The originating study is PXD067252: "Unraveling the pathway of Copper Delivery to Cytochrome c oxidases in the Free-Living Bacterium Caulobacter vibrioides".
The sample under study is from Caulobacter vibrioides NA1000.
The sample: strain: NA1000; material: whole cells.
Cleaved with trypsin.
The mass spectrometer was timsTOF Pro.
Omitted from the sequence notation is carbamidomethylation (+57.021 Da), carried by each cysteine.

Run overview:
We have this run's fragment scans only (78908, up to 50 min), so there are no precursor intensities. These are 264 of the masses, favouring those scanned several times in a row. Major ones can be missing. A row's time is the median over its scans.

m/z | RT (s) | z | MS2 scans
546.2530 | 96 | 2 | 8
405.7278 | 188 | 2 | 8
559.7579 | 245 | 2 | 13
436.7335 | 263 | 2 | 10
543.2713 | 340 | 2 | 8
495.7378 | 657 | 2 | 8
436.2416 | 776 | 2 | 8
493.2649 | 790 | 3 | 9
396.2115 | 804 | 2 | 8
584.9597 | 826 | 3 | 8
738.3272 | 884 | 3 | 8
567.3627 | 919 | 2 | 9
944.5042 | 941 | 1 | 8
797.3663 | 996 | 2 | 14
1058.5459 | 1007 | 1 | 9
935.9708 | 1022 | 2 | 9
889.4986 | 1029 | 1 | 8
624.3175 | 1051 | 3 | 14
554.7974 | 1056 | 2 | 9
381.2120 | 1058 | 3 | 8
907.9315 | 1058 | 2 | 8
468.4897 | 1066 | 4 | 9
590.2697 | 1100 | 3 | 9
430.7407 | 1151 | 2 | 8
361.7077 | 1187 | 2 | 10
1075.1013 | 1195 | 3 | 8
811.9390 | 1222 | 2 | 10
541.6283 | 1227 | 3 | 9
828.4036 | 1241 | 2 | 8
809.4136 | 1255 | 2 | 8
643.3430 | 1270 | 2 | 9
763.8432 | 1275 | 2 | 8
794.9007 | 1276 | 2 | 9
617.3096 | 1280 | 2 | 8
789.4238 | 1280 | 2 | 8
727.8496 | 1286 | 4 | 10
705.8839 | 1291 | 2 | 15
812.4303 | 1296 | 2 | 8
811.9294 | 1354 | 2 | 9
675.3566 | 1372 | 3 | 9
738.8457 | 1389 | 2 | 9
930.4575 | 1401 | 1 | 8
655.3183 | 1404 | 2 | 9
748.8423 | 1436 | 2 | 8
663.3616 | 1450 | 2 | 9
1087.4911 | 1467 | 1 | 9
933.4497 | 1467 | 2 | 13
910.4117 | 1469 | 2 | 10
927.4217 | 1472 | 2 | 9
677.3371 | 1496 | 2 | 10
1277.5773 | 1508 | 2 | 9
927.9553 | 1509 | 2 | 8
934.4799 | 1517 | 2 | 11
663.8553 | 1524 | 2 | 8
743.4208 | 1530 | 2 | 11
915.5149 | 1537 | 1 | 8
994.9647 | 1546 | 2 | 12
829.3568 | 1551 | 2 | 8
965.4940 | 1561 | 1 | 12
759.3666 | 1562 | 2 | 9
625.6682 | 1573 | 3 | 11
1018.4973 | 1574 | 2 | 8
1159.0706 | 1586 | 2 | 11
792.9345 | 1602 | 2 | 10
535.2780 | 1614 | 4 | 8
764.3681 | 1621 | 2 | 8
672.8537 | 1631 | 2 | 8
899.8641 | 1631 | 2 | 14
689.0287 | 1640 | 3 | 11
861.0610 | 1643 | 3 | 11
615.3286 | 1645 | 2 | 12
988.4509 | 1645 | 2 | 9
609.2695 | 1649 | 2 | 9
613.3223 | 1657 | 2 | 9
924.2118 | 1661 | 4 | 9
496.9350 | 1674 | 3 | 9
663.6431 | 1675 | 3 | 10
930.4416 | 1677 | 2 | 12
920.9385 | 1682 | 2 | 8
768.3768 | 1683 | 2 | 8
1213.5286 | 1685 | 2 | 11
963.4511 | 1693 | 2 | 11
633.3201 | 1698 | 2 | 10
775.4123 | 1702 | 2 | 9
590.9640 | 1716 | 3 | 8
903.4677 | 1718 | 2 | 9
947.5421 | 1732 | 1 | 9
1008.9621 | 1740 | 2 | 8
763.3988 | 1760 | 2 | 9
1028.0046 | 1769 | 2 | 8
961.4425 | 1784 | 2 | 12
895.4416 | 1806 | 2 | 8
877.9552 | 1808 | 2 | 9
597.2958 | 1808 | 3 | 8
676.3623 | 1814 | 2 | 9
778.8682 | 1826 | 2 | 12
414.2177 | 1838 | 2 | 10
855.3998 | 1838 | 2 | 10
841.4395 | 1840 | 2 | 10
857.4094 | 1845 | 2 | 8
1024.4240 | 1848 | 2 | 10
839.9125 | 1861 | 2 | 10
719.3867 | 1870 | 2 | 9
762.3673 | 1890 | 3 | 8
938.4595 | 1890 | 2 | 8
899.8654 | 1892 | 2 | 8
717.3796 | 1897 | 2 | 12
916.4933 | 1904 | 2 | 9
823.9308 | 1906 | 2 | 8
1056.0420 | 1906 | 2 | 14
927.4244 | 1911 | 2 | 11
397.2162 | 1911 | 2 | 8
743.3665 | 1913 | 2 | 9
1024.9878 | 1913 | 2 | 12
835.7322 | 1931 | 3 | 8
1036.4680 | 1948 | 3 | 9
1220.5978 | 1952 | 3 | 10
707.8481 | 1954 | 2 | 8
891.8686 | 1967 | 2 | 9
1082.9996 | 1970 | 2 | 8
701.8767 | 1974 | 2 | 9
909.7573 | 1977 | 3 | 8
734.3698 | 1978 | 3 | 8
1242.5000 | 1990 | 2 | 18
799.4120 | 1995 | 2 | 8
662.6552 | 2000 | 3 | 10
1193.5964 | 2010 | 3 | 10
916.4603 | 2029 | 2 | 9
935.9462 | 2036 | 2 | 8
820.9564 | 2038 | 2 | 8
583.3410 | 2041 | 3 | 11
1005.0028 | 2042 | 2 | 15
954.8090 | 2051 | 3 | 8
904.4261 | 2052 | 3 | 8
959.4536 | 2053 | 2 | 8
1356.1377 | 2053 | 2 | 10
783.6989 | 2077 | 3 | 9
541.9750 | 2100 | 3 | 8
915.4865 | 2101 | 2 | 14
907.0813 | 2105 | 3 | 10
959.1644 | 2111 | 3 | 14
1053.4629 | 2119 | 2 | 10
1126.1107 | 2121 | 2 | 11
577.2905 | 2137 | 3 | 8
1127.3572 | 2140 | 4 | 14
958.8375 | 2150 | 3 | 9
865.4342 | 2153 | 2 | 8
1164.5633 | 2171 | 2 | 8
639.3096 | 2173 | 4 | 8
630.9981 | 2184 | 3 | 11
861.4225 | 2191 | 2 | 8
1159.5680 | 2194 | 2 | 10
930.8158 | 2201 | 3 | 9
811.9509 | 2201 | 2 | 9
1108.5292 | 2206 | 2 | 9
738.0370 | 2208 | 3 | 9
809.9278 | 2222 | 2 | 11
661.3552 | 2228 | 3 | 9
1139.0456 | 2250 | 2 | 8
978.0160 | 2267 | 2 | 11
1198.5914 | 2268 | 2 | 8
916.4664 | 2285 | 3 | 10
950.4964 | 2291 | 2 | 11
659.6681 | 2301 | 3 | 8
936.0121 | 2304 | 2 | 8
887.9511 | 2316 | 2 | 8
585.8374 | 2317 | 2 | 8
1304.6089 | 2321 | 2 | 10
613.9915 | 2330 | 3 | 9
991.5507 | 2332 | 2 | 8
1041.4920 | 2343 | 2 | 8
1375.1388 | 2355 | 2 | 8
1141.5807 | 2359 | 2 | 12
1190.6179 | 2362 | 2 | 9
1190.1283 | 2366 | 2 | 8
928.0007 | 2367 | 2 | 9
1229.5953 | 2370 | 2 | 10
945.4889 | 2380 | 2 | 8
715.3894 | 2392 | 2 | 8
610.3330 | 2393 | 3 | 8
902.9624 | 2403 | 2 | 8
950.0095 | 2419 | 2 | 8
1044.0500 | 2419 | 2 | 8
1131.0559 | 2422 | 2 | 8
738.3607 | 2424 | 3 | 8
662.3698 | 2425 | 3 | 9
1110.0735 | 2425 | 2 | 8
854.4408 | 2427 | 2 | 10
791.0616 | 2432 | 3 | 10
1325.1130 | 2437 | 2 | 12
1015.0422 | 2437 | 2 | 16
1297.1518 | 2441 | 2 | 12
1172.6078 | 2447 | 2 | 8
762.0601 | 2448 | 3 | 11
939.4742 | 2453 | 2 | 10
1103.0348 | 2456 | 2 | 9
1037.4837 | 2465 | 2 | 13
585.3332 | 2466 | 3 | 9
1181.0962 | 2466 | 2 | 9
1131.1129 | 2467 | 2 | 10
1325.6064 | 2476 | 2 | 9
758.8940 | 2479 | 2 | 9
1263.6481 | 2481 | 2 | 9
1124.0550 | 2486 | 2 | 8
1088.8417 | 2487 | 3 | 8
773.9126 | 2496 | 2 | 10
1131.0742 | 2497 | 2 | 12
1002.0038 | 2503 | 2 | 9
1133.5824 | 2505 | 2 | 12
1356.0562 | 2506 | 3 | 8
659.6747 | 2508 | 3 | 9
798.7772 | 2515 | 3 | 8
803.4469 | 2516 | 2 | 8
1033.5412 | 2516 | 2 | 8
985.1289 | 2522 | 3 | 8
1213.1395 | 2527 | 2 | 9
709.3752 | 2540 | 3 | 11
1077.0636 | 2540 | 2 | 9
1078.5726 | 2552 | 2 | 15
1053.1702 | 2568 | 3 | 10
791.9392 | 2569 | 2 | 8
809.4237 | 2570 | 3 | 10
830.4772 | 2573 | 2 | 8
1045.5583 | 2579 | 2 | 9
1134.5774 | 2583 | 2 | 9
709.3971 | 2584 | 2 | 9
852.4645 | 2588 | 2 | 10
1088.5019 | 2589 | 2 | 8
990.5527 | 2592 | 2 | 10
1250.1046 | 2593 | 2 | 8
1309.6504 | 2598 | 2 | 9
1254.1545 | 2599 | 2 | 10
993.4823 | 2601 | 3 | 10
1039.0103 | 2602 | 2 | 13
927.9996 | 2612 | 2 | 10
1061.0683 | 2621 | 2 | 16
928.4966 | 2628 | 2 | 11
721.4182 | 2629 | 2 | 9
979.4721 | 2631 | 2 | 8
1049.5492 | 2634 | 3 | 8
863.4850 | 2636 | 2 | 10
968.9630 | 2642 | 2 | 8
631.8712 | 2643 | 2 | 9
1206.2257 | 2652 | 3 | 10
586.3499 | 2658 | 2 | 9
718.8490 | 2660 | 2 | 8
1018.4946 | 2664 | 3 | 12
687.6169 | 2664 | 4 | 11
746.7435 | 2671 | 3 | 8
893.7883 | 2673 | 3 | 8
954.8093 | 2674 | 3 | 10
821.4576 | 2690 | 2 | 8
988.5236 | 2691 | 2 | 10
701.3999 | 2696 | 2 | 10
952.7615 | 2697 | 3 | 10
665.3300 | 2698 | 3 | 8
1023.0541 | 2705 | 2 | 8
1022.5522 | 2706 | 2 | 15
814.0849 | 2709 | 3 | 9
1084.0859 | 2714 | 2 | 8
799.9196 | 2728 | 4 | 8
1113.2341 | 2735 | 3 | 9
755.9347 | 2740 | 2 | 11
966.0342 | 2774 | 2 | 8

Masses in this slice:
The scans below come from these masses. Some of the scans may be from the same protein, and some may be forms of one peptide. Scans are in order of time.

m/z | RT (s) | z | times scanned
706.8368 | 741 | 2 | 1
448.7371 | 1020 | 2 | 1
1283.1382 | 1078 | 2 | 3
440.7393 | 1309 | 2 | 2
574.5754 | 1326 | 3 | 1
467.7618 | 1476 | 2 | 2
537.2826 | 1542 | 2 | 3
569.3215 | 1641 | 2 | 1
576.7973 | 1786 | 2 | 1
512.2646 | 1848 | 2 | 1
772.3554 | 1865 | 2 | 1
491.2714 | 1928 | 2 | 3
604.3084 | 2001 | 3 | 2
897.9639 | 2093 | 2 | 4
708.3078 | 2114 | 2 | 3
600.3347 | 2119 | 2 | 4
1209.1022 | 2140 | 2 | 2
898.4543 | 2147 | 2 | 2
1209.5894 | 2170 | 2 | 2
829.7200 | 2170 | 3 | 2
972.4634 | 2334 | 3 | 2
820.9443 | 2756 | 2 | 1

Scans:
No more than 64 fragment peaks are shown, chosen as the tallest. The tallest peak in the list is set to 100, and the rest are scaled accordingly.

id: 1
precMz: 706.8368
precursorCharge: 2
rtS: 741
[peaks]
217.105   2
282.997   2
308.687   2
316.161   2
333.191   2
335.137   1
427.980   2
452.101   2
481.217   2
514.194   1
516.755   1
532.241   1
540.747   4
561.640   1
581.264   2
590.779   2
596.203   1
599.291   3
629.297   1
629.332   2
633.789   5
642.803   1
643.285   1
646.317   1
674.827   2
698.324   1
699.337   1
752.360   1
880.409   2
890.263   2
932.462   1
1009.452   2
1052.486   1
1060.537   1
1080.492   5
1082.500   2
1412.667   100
Best hit: SQHQNREEAWK
Certainty: 99%
Protein: Peptide chain release factor 2 (prfB, B8GWM3)
Fragment annotation: y2-NH3 = 316.161 | y2 = 333.191 | b4 = 481.217 | b9-NH3^2 = 532.241 | b9^2 = 540.747 | y9-NH3^2 = 590.779 | y9^2 = 599.291 | b10^2 = 633.789 | precursor-NH3^2 = 698.324 | b7 = 880.409 | y7 = 932.462 | b8 = 1009.452 | a9 = 1052.486 | y8 = 1060.537 | b9 = 1080.492 | precursor = 1412.667

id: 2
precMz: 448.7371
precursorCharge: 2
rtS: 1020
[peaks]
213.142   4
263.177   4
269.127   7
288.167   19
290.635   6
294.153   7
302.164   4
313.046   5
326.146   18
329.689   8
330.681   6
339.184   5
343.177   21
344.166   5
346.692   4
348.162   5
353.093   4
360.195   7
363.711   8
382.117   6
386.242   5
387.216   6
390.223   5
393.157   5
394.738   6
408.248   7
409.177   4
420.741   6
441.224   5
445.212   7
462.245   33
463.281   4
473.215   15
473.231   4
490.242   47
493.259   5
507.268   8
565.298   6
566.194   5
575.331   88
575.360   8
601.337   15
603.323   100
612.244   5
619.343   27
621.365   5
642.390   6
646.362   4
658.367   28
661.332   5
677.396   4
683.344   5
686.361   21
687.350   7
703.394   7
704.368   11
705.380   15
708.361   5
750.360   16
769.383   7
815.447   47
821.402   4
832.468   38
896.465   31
Best hit: GREFLM[Oxidation]K
Certainty: 95%
Protein: Proline--tRNA ligase (proS, B8GWT1)
Fragment annotation: y2 = 294.153 | b5^2 = 302.164 | b3-NH3 = 326.146 | b3 = 343.177 | a4 = 462.245 | b4-NH3 = 473.215 | b4 = 490.242 | a5 = 575.331 | b5 = 603.323 | y5-CH4SO = 619.343 | y5 = 683.344 | b6-CH4SO = 686.361 | b6 = 750.360 | precursor = 896.465

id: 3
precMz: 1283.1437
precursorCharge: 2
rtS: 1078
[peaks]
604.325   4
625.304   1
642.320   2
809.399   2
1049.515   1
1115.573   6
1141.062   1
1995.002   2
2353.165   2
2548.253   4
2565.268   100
Best hit: VNAGQTAPAQQGQAQPGQTQPGTTTK
Certainty: 60%
Protein: Tat pathway signal sequence domain protein (CCNA_03909, A0A0H3ID02), if the peptide is right
Fragment annotation: y6 = 604.325 | b7-NH3 = 625.304 | b7 = 642.320 | b11-NH3 = 1049.515 | y11 = 1115.573 | y23^2 = 1141.062 | y20 = 1995.002 | precursor = 2565.268

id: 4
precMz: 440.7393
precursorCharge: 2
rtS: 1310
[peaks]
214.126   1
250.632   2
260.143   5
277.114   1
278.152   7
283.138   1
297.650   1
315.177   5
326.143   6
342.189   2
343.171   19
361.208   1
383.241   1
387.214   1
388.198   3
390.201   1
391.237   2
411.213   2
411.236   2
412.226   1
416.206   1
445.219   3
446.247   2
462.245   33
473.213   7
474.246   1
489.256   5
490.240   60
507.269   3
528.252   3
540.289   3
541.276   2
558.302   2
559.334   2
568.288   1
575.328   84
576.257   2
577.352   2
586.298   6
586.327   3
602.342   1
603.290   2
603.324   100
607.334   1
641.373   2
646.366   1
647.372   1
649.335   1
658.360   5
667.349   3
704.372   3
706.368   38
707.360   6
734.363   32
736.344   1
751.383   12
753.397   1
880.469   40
Against scan 2, this peptide measures about 16.00 Da lighter. Shared peaks include that scan's b3, b4 and b5. Moved by the same mass: scan 2's b6 to 734.363, y2 to 278.152, y5 to 667.349.
Best hit: GREFLMK
Certainty: 99%
Protein: Proline--tRNA ligase (proS, B8GWT1)
Fragment annotation: y2-H2O = 260.143 | y2 = 278.152 | a3 = 315.177 | b3-NH3 = 326.143 | b3 = 343.171 | internal EFL = 390.201 | y3 = 391.237 | y6^2 = 412.226 | a4 = 462.245 | b4-NH3 = 473.213 | b4 = 490.240 | a5 = 575.328 | b5-NH3 = 586.298 | b5 = 603.324 | y5-H2O = 649.335 | y5 = 667.349 | a6 = 706.368 | b6 = 734.363 | precursor = 880.469

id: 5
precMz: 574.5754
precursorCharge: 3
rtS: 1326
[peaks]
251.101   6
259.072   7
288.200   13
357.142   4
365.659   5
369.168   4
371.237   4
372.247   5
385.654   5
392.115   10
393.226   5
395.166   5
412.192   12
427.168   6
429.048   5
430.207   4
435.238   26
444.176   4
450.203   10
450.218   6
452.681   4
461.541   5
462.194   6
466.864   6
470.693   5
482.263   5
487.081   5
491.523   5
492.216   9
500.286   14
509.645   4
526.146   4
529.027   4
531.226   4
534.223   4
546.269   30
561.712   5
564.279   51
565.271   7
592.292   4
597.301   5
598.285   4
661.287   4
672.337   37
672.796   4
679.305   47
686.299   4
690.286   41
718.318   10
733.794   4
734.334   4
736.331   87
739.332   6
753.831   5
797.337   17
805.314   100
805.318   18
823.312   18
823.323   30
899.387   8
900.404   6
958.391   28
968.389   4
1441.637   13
Best hit: ESGRYDDYGDEM[Oxidation]LR
Certainty: 99%
Protein: Proline--tRNA ligase (proS, B8GWT1)
Fragment annotation: y2 = 288.200 | y3-CH4SO = 371.237 | internal DEM[Oxidation] = 392.115 | b4-H2O = 412.192 | b4 = 430.207 | y3 = 435.238 | y7^2 = 450.203 | internal GRYD = 492.216 | y4-CH4SO = 500.286 | y4-H2O = 546.269 | y4 = 564.279 | y5-H2O = 661.287 | y5 = 679.305 | b6-H2O = 690.286 | y6-H2O = 718.318 | y6 = 736.331 | b7-H2O = 805.314 | b7 = 823.323 | y7 = 899.387 | b8-H2O = 968.389 | y12-CH4SO = 1441.637

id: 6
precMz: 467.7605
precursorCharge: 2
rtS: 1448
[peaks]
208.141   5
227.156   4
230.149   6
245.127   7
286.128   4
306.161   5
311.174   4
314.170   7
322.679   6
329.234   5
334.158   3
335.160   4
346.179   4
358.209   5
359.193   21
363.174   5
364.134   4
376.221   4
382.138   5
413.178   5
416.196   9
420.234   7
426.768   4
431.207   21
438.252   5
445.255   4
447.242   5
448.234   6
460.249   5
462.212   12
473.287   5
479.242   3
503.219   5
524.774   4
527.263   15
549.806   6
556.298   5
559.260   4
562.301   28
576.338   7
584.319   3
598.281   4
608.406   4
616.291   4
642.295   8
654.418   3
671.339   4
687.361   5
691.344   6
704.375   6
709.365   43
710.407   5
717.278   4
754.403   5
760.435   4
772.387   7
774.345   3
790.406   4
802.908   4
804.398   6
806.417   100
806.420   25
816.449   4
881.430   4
Best hit: KPFWQTK
Certainty: 99%
Protein: UPF0260 protein CCNA_03385 (CCNA_03385, B8H4M6)
Fragment annotation: b2-H2O = 208.141 | y2-H2O = 230.149 | y5-H2O^2 = 346.179 | y3-H2O = 358.209 | y3-NH3 = 359.193 | y3 = 376.221 | internal WQT = 416.196 | internal PFW = 431.207 | internal FWQ = 462.212 | y4 = 562.301 | b5 = 687.361 | y5 = 709.365 | y6 = 806.420

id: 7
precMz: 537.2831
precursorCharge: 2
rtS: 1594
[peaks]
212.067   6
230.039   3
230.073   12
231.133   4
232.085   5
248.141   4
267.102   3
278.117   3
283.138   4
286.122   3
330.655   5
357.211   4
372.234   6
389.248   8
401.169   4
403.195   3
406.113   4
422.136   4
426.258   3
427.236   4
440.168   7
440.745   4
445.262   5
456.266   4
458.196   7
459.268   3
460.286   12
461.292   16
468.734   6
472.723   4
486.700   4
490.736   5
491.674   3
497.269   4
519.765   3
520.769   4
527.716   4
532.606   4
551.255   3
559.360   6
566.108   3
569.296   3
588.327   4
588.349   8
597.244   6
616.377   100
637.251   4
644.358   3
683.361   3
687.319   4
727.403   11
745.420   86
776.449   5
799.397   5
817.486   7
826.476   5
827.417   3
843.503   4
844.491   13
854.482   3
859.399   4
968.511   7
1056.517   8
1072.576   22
Best hit: DNVEGVALTR
Certainty: 99%
Protein: Conserved hypothetical membrane protein (CCNA_00707, A0A0H3C6E7)
Fragment annotation: b2-H2O = 212.067 | b2 = 230.073 | y3 = 389.248 | b4 = 458.196 | y4 = 460.286 | y5 = 559.360 | b6-NH3 = 597.244 | y6 = 616.377 | y7-H2O = 727.403 | y7 = 745.420 | y8-H2O = 826.476 | y8 = 844.491

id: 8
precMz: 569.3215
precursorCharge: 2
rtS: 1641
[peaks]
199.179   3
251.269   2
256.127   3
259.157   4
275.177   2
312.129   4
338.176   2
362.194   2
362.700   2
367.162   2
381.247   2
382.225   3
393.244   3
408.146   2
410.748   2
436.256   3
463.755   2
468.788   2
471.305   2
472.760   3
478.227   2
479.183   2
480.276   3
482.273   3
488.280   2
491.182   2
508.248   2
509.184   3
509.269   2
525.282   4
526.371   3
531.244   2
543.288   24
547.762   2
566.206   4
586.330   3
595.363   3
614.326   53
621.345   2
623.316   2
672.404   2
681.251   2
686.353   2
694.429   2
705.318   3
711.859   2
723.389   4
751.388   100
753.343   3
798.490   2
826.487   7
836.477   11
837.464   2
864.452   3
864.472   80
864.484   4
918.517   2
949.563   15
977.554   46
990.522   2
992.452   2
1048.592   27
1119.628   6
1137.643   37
Best hit: RALSDAHLIAA
Certainty: 99%
Protein: Acetyltransferase (CCNA_01531, A0A0H3C9M8)
Fragment annotation: b9-H2O^2 = 480.276 | y10-H2O^2 = 482.273 | b5-H2O = 525.282 | b5 = 543.288 | a6 = 586.330 | y6 = 595.363 | b6 = 614.326 | a7 = 723.389 | b7 = 751.388 | a8 = 836.477 | b8 = 864.472 | a9 = 949.563 | b9 = 977.554 | b10 = 1048.592 | precursor = 1137.643

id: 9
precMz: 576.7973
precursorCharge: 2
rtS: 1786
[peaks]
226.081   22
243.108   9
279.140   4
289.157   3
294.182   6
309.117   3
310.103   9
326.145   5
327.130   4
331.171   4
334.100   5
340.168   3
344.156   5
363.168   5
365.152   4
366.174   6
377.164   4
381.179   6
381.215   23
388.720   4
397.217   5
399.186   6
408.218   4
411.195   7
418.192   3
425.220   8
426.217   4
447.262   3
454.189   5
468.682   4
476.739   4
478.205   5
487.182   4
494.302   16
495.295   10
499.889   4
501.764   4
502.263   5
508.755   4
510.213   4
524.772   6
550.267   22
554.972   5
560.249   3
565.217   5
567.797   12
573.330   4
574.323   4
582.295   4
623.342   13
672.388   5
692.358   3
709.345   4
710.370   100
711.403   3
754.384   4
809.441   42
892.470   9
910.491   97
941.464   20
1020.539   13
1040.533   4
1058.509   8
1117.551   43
Best hit: NQTVSELSFK
Certainty: 99%
Protein: UPF0260 protein CCNA_03385 (CCNA_03385, B8H4M6)
Fragment annotation: b2-NH3 = 226.081 | b2 = 243.108 | y2 = 294.182 | b3-H2O = 326.145 | b3-NH3 = 327.130 | b3 = 344.156 | y3 = 381.215 | b4-H2O = 425.220 | y4 = 494.302 | precursor-H2O^2 = 567.797 | y5 = 623.342 | y6-H2O = 692.358 | y6 = 710.370 | b7-H2O = 754.384 | y7 = 809.441 | y8-H2O = 892.470 | y8 = 910.491 | y9-H2O = 1020.539

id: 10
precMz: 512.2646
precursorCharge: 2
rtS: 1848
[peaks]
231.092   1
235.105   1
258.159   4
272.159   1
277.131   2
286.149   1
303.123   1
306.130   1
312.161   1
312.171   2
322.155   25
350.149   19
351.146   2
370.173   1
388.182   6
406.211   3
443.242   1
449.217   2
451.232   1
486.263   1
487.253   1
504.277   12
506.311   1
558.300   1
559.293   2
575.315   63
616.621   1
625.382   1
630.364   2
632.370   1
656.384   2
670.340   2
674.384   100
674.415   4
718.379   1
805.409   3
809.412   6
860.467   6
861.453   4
Best hit: YWVAVTER
Certainty: 99%
Protein: Tat pathway signal sequence domain protein (CCNA_03909, A0A0H3ID02)
Fragment annotation: internal AVT = 272.159 | y2-H2O = 286.149 | a2 = 322.155 | b2 = 350.149 | y3-NH3 = 388.182 | b3 = 449.217 | y4-H2O = 486.263 | y4-NH3 = 487.253 | y4 = 504.277 | y5 = 575.315 | y6 = 674.384 | y7 = 860.467

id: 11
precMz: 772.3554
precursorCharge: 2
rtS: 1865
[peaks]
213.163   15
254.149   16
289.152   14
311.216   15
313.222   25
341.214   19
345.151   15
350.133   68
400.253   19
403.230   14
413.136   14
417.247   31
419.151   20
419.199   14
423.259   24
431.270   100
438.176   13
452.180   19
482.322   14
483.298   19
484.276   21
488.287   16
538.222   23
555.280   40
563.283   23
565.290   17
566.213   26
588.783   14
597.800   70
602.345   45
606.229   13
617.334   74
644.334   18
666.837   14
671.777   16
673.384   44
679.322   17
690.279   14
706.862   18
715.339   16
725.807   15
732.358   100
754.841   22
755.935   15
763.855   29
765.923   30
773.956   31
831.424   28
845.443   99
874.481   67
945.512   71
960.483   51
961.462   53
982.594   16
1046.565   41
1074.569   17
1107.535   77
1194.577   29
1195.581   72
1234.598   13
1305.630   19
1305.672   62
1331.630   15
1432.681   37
Best hit: DAYSFDLDADGARK
Certainty: 99%
Protein: Proline--tRNA ligase (proS, B8GWT1)
Fragment annotation: b3 = 350.133 | b4-H2O = 419.151 | y4 = 431.270 | y11-H2O^2 = 588.783 | y11^2 = 597.800 | y6 = 617.334 | y12^2 = 679.322 | y7-NH3 = 715.339 | y7 = 732.358 | y8 = 845.443 | y9 = 960.483 | y10 = 1107.535 | y11 = 1194.577

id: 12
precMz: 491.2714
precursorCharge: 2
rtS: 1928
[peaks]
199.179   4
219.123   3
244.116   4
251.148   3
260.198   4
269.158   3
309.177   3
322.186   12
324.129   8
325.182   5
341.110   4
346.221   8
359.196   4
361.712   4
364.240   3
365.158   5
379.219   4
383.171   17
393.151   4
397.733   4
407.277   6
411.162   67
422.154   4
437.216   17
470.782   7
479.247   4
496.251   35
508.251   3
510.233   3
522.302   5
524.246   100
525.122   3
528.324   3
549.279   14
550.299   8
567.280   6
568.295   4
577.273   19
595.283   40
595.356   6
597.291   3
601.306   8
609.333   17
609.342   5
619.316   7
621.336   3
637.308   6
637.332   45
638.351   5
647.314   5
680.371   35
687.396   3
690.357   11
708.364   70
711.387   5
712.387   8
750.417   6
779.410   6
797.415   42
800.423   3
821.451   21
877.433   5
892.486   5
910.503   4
Compared with scan 8, this peptide measures about 156.10 Da lighter. The peaks in common include that scan's y6. Shifted by that mass: that scan's b7 to 595.283 (b6 here), b8 to 708.364 (b7 here), b9 to 821.451 (b8 here), b10 to 892.486 (b9 here).
Best hit: ALSDAHLIAA
Certainty: 95%
Competing matches: ALSDHALIAA - 5%
Protein: Acetyltransferase (CCNA_01531, A0A0H3C9M8)
Fragment annotation (first sequence): internal AHL = 322.186 | internal DAH = 324.129 | internal SDAH = 411.162 | internal DAHL = 437.216 | b6-H2O = 577.273 | b6 = 595.283 | y6 = 595.356 | a7 = 680.371 | b7-H2O = 690.357 | b7 = 708.364 | y8-H2O = 779.410 | y8 = 797.415 | b8 = 821.451 | b9 = 892.486 | y9 = 910.503

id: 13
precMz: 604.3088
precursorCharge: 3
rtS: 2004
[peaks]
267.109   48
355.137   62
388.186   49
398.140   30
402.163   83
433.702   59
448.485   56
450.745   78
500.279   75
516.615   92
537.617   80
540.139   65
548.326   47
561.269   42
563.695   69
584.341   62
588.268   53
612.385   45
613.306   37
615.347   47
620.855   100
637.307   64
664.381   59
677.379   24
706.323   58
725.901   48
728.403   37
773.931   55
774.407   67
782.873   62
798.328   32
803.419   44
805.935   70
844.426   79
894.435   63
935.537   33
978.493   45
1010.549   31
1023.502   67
Best hit: EAPSDAQIVSHQLM[Oxidation]LR
Certainty: 90%
Protein: Proline--tRNA ligase (proS, B8GWT1)
Fragment annotation: y7^2 = 450.745 | y8^2 = 500.279 | y4 = 548.326 | y10^2 = 620.855 | y14-CH4SO^2 = 773.931 | y14^2 = 805.935 | b9-NH3 = 894.435

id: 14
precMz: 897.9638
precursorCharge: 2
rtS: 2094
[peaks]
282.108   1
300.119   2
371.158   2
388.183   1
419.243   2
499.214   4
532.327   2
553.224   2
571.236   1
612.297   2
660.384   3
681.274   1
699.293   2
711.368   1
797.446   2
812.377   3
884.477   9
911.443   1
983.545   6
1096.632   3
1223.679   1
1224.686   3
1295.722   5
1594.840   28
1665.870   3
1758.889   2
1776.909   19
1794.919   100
Best hit: EAPSDAQIVSHQLMLR
Certainty: 99%
Protein: Proline--tRNA ligase (proS, B8GWT1)
Fragment annotation: internal PSD-H2O = 282.108 | internal PSD = 300.119 | internal APSD = 371.158 | y3 = 419.243 | internal PSDAQ = 499.214 | y4 = 532.327 | b6-H2O = 553.224 | b6 = 571.236 | internal PSDAQI = 612.297 | y5 = 660.384 | b7 = 699.293 | y6 = 797.446 | b8 = 812.377 | y7 = 884.477 | b9 = 911.443 | y8 = 983.545 | y9 = 1096.632 | y10 = 1224.686 | y11 = 1295.722 | y14 = 1594.840 | y15 = 1665.870 | precursor = 1794.919

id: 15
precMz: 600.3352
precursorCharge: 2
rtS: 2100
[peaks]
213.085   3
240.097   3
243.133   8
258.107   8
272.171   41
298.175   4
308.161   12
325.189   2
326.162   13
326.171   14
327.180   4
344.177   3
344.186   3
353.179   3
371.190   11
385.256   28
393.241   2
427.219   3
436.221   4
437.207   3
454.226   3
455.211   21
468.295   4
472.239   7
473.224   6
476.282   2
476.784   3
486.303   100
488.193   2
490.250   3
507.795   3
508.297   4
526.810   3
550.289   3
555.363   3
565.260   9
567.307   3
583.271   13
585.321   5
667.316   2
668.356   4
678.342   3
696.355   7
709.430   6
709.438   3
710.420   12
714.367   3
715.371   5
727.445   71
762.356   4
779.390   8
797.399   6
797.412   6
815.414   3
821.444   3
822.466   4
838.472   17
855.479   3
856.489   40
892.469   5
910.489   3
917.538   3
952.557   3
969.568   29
Best hit: ETIEQITIPR
Certainty: 99%
Protein: Tat pathway signal sequence domain protein (CCNA_03909, A0A0H3ID02)
Fragment annotation: b2-H2O = 213.085 | internal EQ-H2O = 240.097 | internal IE = 243.133 | internal EQ = 258.107 | y2 = 272.171 | b3-H2O = 326.171 | b3 = 344.177 | internal IEQ-H2O = 353.179 | internal IEQ = 371.190 | y3 = 385.256 | b4-H2O = 455.211 | y4-H2O = 468.295 | internal TIEQ = 472.239 | b4 = 473.224 | y8-H2O^2 = 476.282 | y8-H2O^2 13C = 476.784 | y4 = 486.303 | y9-H2O^2 = 526.810 | b5-H2O = 583.271 | b6-H2O = 696.355 | y6-H2O = 709.438 | y6-NH3 = 710.420 | b6 = 714.367 | y6 = 727.445 | b7-H2O = 797.399 | b7 = 815.414 | y7-H2O = 838.472 | y7 = 856.489 | b8-H2O = 910.489 | y8 = 969.568

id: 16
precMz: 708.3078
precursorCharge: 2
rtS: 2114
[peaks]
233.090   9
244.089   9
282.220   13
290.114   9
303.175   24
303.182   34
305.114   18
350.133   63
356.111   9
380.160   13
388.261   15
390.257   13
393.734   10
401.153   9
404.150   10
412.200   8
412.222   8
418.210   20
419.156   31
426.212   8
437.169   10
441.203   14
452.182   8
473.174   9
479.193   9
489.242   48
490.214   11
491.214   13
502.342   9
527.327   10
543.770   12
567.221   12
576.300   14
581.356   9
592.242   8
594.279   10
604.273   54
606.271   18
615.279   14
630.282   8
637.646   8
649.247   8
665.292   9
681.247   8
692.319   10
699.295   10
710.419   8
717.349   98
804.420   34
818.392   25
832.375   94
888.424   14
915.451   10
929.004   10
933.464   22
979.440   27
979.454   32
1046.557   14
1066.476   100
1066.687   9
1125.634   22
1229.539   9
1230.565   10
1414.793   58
Relative to scan 11, the neutral mass is about 128.10 Da lighter. Shared peaks include that scan's b3. Shifted by that mass: scan 11's y4 to 303.175 (y3 here), y6 to 489.242 (y5 here), y7 to 604.273 (y6 here), y8 to 717.349 (y7 here), y9 to 832.375 (y8 here).
Best hit: DAYSFDLDADGAR
Certainty: 99%
Protein: Proline--tRNA ligase (proS, B8GWT1)
Fragment annotation: y3 = 303.175 | b3 = 350.133 | y4 = 418.210 | b4-H2O = 419.156 | b4 = 437.169 | y5 = 489.242 | internal FDLD = 491.214 | y6 = 604.273 | y11-H2O^2 = 606.271 | y11^2 = 615.279 | b6-H2O = 681.247 | precursor-H2O^2 = 699.295 | y7 = 717.349 | y8 = 832.375 | y9 = 979.454 | y10 = 1066.476 | y11 = 1229.539

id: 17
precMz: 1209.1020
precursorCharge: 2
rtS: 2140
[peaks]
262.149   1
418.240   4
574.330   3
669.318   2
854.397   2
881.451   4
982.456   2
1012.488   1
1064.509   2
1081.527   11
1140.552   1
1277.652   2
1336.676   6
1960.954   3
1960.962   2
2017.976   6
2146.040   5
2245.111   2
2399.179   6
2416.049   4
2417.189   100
Best hit: ATVQGPDGQQVPVQMGSYGVGVSR
Certainty: 99%
Protein: Proline--tRNA ligase (proS, B8GWT1)
Fragment annotation: y2 = 262.149 | y4 = 418.240 | y6 = 574.330 | b7 = 669.318 | b9 = 854.397 | y9 = 881.451 | b10 = 982.456 | y10 = 1012.488 | b11-NH3 = 1064.509 | b11 = 1081.527 | y11 = 1140.552 | b13 = 1277.652 | y13 = 1336.676 | y19 = 1960.954 | y20 = 2017.976 | y21 = 2146.040 | y22 = 2245.111 | precursor = 2417.189

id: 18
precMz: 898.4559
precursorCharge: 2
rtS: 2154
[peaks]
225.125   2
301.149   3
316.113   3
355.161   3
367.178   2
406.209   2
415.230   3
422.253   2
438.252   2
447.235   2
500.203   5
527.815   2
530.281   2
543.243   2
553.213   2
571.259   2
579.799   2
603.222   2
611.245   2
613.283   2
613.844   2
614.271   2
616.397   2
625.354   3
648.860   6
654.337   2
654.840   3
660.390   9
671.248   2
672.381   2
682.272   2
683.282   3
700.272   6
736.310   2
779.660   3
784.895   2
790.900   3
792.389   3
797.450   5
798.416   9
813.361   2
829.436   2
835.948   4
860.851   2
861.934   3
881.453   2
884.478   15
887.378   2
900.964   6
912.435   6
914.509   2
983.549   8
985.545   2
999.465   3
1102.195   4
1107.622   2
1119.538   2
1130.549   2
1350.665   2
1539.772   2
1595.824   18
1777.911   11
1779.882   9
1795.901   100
Compared with scan 14, the neutral mass is about 0.98 Da heavier. The peaks in common include that scan's y5, y6, y7 and y8. Shifted by that mass: scan 14's b7 to 700.272, b8 to 813.361, b9 to 912.435, y14 to 1595.824.
Best hit: EAPSDAQ[Deamidated]IVSHQLMLR
Certainty: 90%
Protein: Proline--tRNA ligase (proS, B8GWT1)
Fragment annotation: internal DAQ[Deamidated] = 316.113 | b5 = 500.203 | internal PSDAQ[Deamidated]I = 613.283 | y11^2 = 648.860 | y5 = 660.390 | b7-H2O = 682.272 | b7 = 700.272 | y6 = 797.450 | y14^2 = 798.416 | b8 = 813.361 | y7 = 884.478 | b9 = 912.435 | y8 = 983.549 | b10 = 999.465 | y14 = 1595.824 | precursor = 1795.901

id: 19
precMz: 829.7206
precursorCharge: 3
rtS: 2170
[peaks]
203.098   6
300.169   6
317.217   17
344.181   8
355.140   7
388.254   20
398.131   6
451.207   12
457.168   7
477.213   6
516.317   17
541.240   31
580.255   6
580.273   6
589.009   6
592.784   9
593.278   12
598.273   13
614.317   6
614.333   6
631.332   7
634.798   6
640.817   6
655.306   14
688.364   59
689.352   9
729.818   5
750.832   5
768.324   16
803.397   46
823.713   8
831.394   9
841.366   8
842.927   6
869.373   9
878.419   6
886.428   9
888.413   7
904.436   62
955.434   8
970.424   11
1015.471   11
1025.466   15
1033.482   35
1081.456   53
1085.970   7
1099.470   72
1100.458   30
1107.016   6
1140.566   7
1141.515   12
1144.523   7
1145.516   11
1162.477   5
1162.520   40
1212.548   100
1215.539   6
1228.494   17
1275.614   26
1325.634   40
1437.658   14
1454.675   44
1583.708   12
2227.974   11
Best hit: WANAHGMTTELIEETDGDQAGIK
Certainty: 99%
Protein: Peptide chain release factor 2 (prfB, B8GWM3)
Fragment annotation: y3 = 317.217 | internal TEL = 344.181 | b3-NH3 = 355.140 | y4 = 388.254 | y5 = 516.317 | b10-H2O^2 = 541.240 | b5 = 580.255 | b11-NH3^2 = 598.273 | y6-NH3 = 614.317 | y6 = 631.332 | y7 = 688.364 | b7 = 768.324 | y8 = 803.397 | precursor-H2O^3 = 823.713 | b8 = 869.373 | y9-H2O = 886.428 | y9 = 904.436 | b9 = 970.424 | y10-H2O = 1015.471 | y10 = 1033.482 | b10-H2O = 1081.456 | b20^2 = 1085.970 | b10 = 1099.470 | y21-NH3^2 = 1107.016 | y11-H2O = 1144.523 | y11-NH3 = 1145.516 | y11 = 1162.520 | b11 = 1212.548 | y12 = 1275.614 | b12 = 1325.634 | b13-NH3 = 1437.658 | b13 = 1454.675 | b14 = 1583.708 | b21 = 2227.974

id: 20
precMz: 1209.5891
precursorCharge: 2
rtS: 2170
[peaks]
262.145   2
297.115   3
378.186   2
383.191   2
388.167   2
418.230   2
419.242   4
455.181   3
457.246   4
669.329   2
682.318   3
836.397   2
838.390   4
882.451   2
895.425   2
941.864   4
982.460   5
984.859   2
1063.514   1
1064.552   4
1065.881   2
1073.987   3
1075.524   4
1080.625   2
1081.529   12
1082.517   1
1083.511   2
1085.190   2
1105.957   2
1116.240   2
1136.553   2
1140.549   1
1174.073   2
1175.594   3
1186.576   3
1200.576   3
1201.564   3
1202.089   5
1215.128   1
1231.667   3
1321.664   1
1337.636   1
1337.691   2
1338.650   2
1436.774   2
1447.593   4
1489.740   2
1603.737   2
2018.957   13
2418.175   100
Best hit: ATVQGPDGQQVPVQ[Deamidated]MGSYGVGVSR
Certainty: 40%
Protein: Proline--tRNA ligase (proS, B8GWT1), if the peptide is right
Fragment annotation: b4-NH3 = 383.191 | b5 = 457.246 | b7 = 669.329 | b9-H2O = 836.397 | b10 = 982.460 | b11-H2O = 1063.514 | b11 = 1081.529 | y23^2 = 1174.073 | precursor-H2O^2 = 1200.576 | y13 = 1337.636 | y13 13C = 1338.650 | y20 = 2018.957 | precursor = 2418.175

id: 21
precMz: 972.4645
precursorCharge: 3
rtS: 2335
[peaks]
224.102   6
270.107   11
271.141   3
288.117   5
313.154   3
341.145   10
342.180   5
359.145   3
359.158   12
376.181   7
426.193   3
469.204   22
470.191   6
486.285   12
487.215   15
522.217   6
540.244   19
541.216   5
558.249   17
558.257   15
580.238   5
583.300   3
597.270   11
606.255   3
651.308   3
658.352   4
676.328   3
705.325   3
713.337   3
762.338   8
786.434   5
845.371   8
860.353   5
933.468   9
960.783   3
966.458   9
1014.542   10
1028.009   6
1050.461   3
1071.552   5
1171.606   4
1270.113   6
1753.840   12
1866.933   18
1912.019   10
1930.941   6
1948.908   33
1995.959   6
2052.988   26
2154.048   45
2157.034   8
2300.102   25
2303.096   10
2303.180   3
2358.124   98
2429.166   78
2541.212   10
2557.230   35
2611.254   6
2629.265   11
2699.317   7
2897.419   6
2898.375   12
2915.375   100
Best hit: ESAAQAGFTGEIQSLTSGCAYKGDEPIK
Certainty: 99%
Protein: Tat pathway signal sequence domain protein (CCNA_03909, A0A0H3ID02)
Fragment annotation: b3-H2O = 270.107 | internal AAQ = 271.141 | b3 = 288.117 | b4-H2O = 341.145 | b4 = 359.158 | b5-H2O = 469.204 | b5-NH3 = 470.191 | y4 = 486.285 | b5 = 487.215 | b6-H2O = 540.244 | b6-NH3 = 541.216 | b6 = 558.249 | y5-H2O = 583.300 | b7-H2O = 597.270 | y6 = 658.352 | y13^2 = 713.337 | b8 = 762.338 | y7 = 786.434 | b9-H2O = 845.371 | precursor-H2O^3 = 966.458 | y24-H2O^2 = 1270.113 | y16 = 1753.840 | y17 = 1866.933 | b20-H2O = 1948.908 | y18 = 1995.959 | y19 = 2052.988 | y20 = 2154.048 | y22 = 2358.124 | y23 = 2429.166 | y24 = 2557.230 | y25-NH3 = 2611.254 | y26 = 2699.317 | precursor = 2915.375

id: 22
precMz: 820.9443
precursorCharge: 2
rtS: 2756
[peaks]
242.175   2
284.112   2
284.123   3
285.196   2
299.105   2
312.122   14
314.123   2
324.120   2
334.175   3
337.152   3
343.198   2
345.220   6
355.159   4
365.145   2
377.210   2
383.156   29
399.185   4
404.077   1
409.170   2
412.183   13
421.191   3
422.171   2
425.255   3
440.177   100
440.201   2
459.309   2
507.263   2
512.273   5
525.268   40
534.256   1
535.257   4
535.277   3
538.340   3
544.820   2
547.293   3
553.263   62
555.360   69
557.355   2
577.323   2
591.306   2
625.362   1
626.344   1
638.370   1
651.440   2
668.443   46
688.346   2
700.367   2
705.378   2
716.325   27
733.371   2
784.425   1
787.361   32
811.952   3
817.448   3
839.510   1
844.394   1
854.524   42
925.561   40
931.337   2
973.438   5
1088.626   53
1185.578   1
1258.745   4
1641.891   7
Best hit: [Gln->pyro-Glu]-QEAAGIYAWLPLGLR
Certainty: 99%
Protein: Proline--tRNA ligase (proS, B8GWT1)
Fragment annotation: a3 = 284.123 | b3 = 312.122 | internal GIY = 334.175 | y3 = 345.220 | a4 = 355.159 | b4-H2O = 365.145 | b4 = 383.156 | a5 = 412.183 | b5-H2O = 422.171 | b5 = 440.177 | a6 = 525.268 | b6-H2O = 535.257 | y5-NH3 = 538.340 | y9^2 = 544.820 | b6 = 553.263 | y5 = 555.360 | y6 = 668.443 | b7 = 716.325 | b8 = 787.361 | y7 = 854.524 | y8 = 925.561 | b9 = 973.438 | y9 = 1088.626

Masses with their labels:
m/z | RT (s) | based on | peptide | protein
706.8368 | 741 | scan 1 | SQHQNREEAWK | prfB
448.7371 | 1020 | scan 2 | GREFLM[Oxidation]K | proS
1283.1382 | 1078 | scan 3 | VNAGQTAPAQQGQAQPGQTQPGTTTK (uncertain) | Tat pathway signal sequence domain protein (A0A0H3ID02), if the peptide is right
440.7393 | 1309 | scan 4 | GREFLMK | proS
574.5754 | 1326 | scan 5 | ESGRYDDYGDEM[Oxidation]LR | proS
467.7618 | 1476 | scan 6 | KPFWQTK | CCNA_03385
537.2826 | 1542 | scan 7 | DNVEGVALTR | Conserved hypothetical membrane protein (A0A0H3C6E7)
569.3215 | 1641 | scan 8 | RALSDAHLIAA | Acetyltransferase (A0A0H3C9M8)
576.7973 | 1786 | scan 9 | NQTVSELSFK | CCNA_03385
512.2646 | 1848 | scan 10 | YWVAVTER | Tat pathway signal sequence domain protein (A0A0H3ID02)
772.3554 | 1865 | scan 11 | DAYSFDLDADGARK | proS
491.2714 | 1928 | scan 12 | ALSDAHLIAA | Acetyltransferase (A0A0H3C9M8)
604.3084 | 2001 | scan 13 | EAPSDAQIVSHQLM[Oxidation]LR | proS
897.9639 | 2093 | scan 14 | EAPSDAQIVSHQLMLR | proS
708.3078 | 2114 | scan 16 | DAYSFDLDADGAR | proS
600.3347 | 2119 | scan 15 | ETIEQITIPR | Tat pathway signal sequence domain protein (A0A0H3ID02)
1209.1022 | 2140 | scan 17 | ATVQGPDGQQVPVQMGSYGVGVSR | proS
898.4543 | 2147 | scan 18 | EAPSDAQ[Deamidated]IVSHQLMLR | proS
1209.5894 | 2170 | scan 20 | ATVQGPDGQQVPVQ[Deamidated]MGSYGVGVSR (only a guess) | proS, if the peptide is right
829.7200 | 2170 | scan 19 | WANAHGMTTELIEETDGDQAGIK | prfB
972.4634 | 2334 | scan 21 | ESAAQAGFTGEIQSLTSGCAYKGDEPIK | Tat pathway signal sequence domain protein (A0A0H3ID02)
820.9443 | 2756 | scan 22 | [Gln->pyro-Glu]-QEAAGIYAWLPLGLR | proS

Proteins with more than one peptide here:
- Scans 1 and 19: 2 peptides of Peptide chain release factor 2 (prfB, B8GWM3). These scans cover residues 150-172 and 274-284 of its 371 residues.
- Scans 2, 4, 5, 11, 13, 14, 16, 17, 18 and 22: 7 peptides of Proline--tRNA ligase (proS, B8GWT1). These scans cover residues 13-28, 34-48, 82-95, 152-172 and 299-322 of its 443 residues. Scan 20 may belong here too.
- Scans 6 and 9: 2 peptides of UPF0260 protein CCNA_03385 (CCNA_03385, B8H4M6). These scans cover residues 5-11 and 126-135 of its 162 residues.
- Scans 8 and 12: 2 peptides of Acetyltransferase (CCNA_01531, A0A0H3C9M8). These scans cover residues 174-184 of its 184 residues.
- Scans 10, 15 and 21: 3 peptides of Tat pathway signal sequence domain protein (CCNA_03909, A0A0H3ID02). These scans cover residues 86-113, 137-144 and 171-180 of its 240 residues. Scan 3 may belong here too.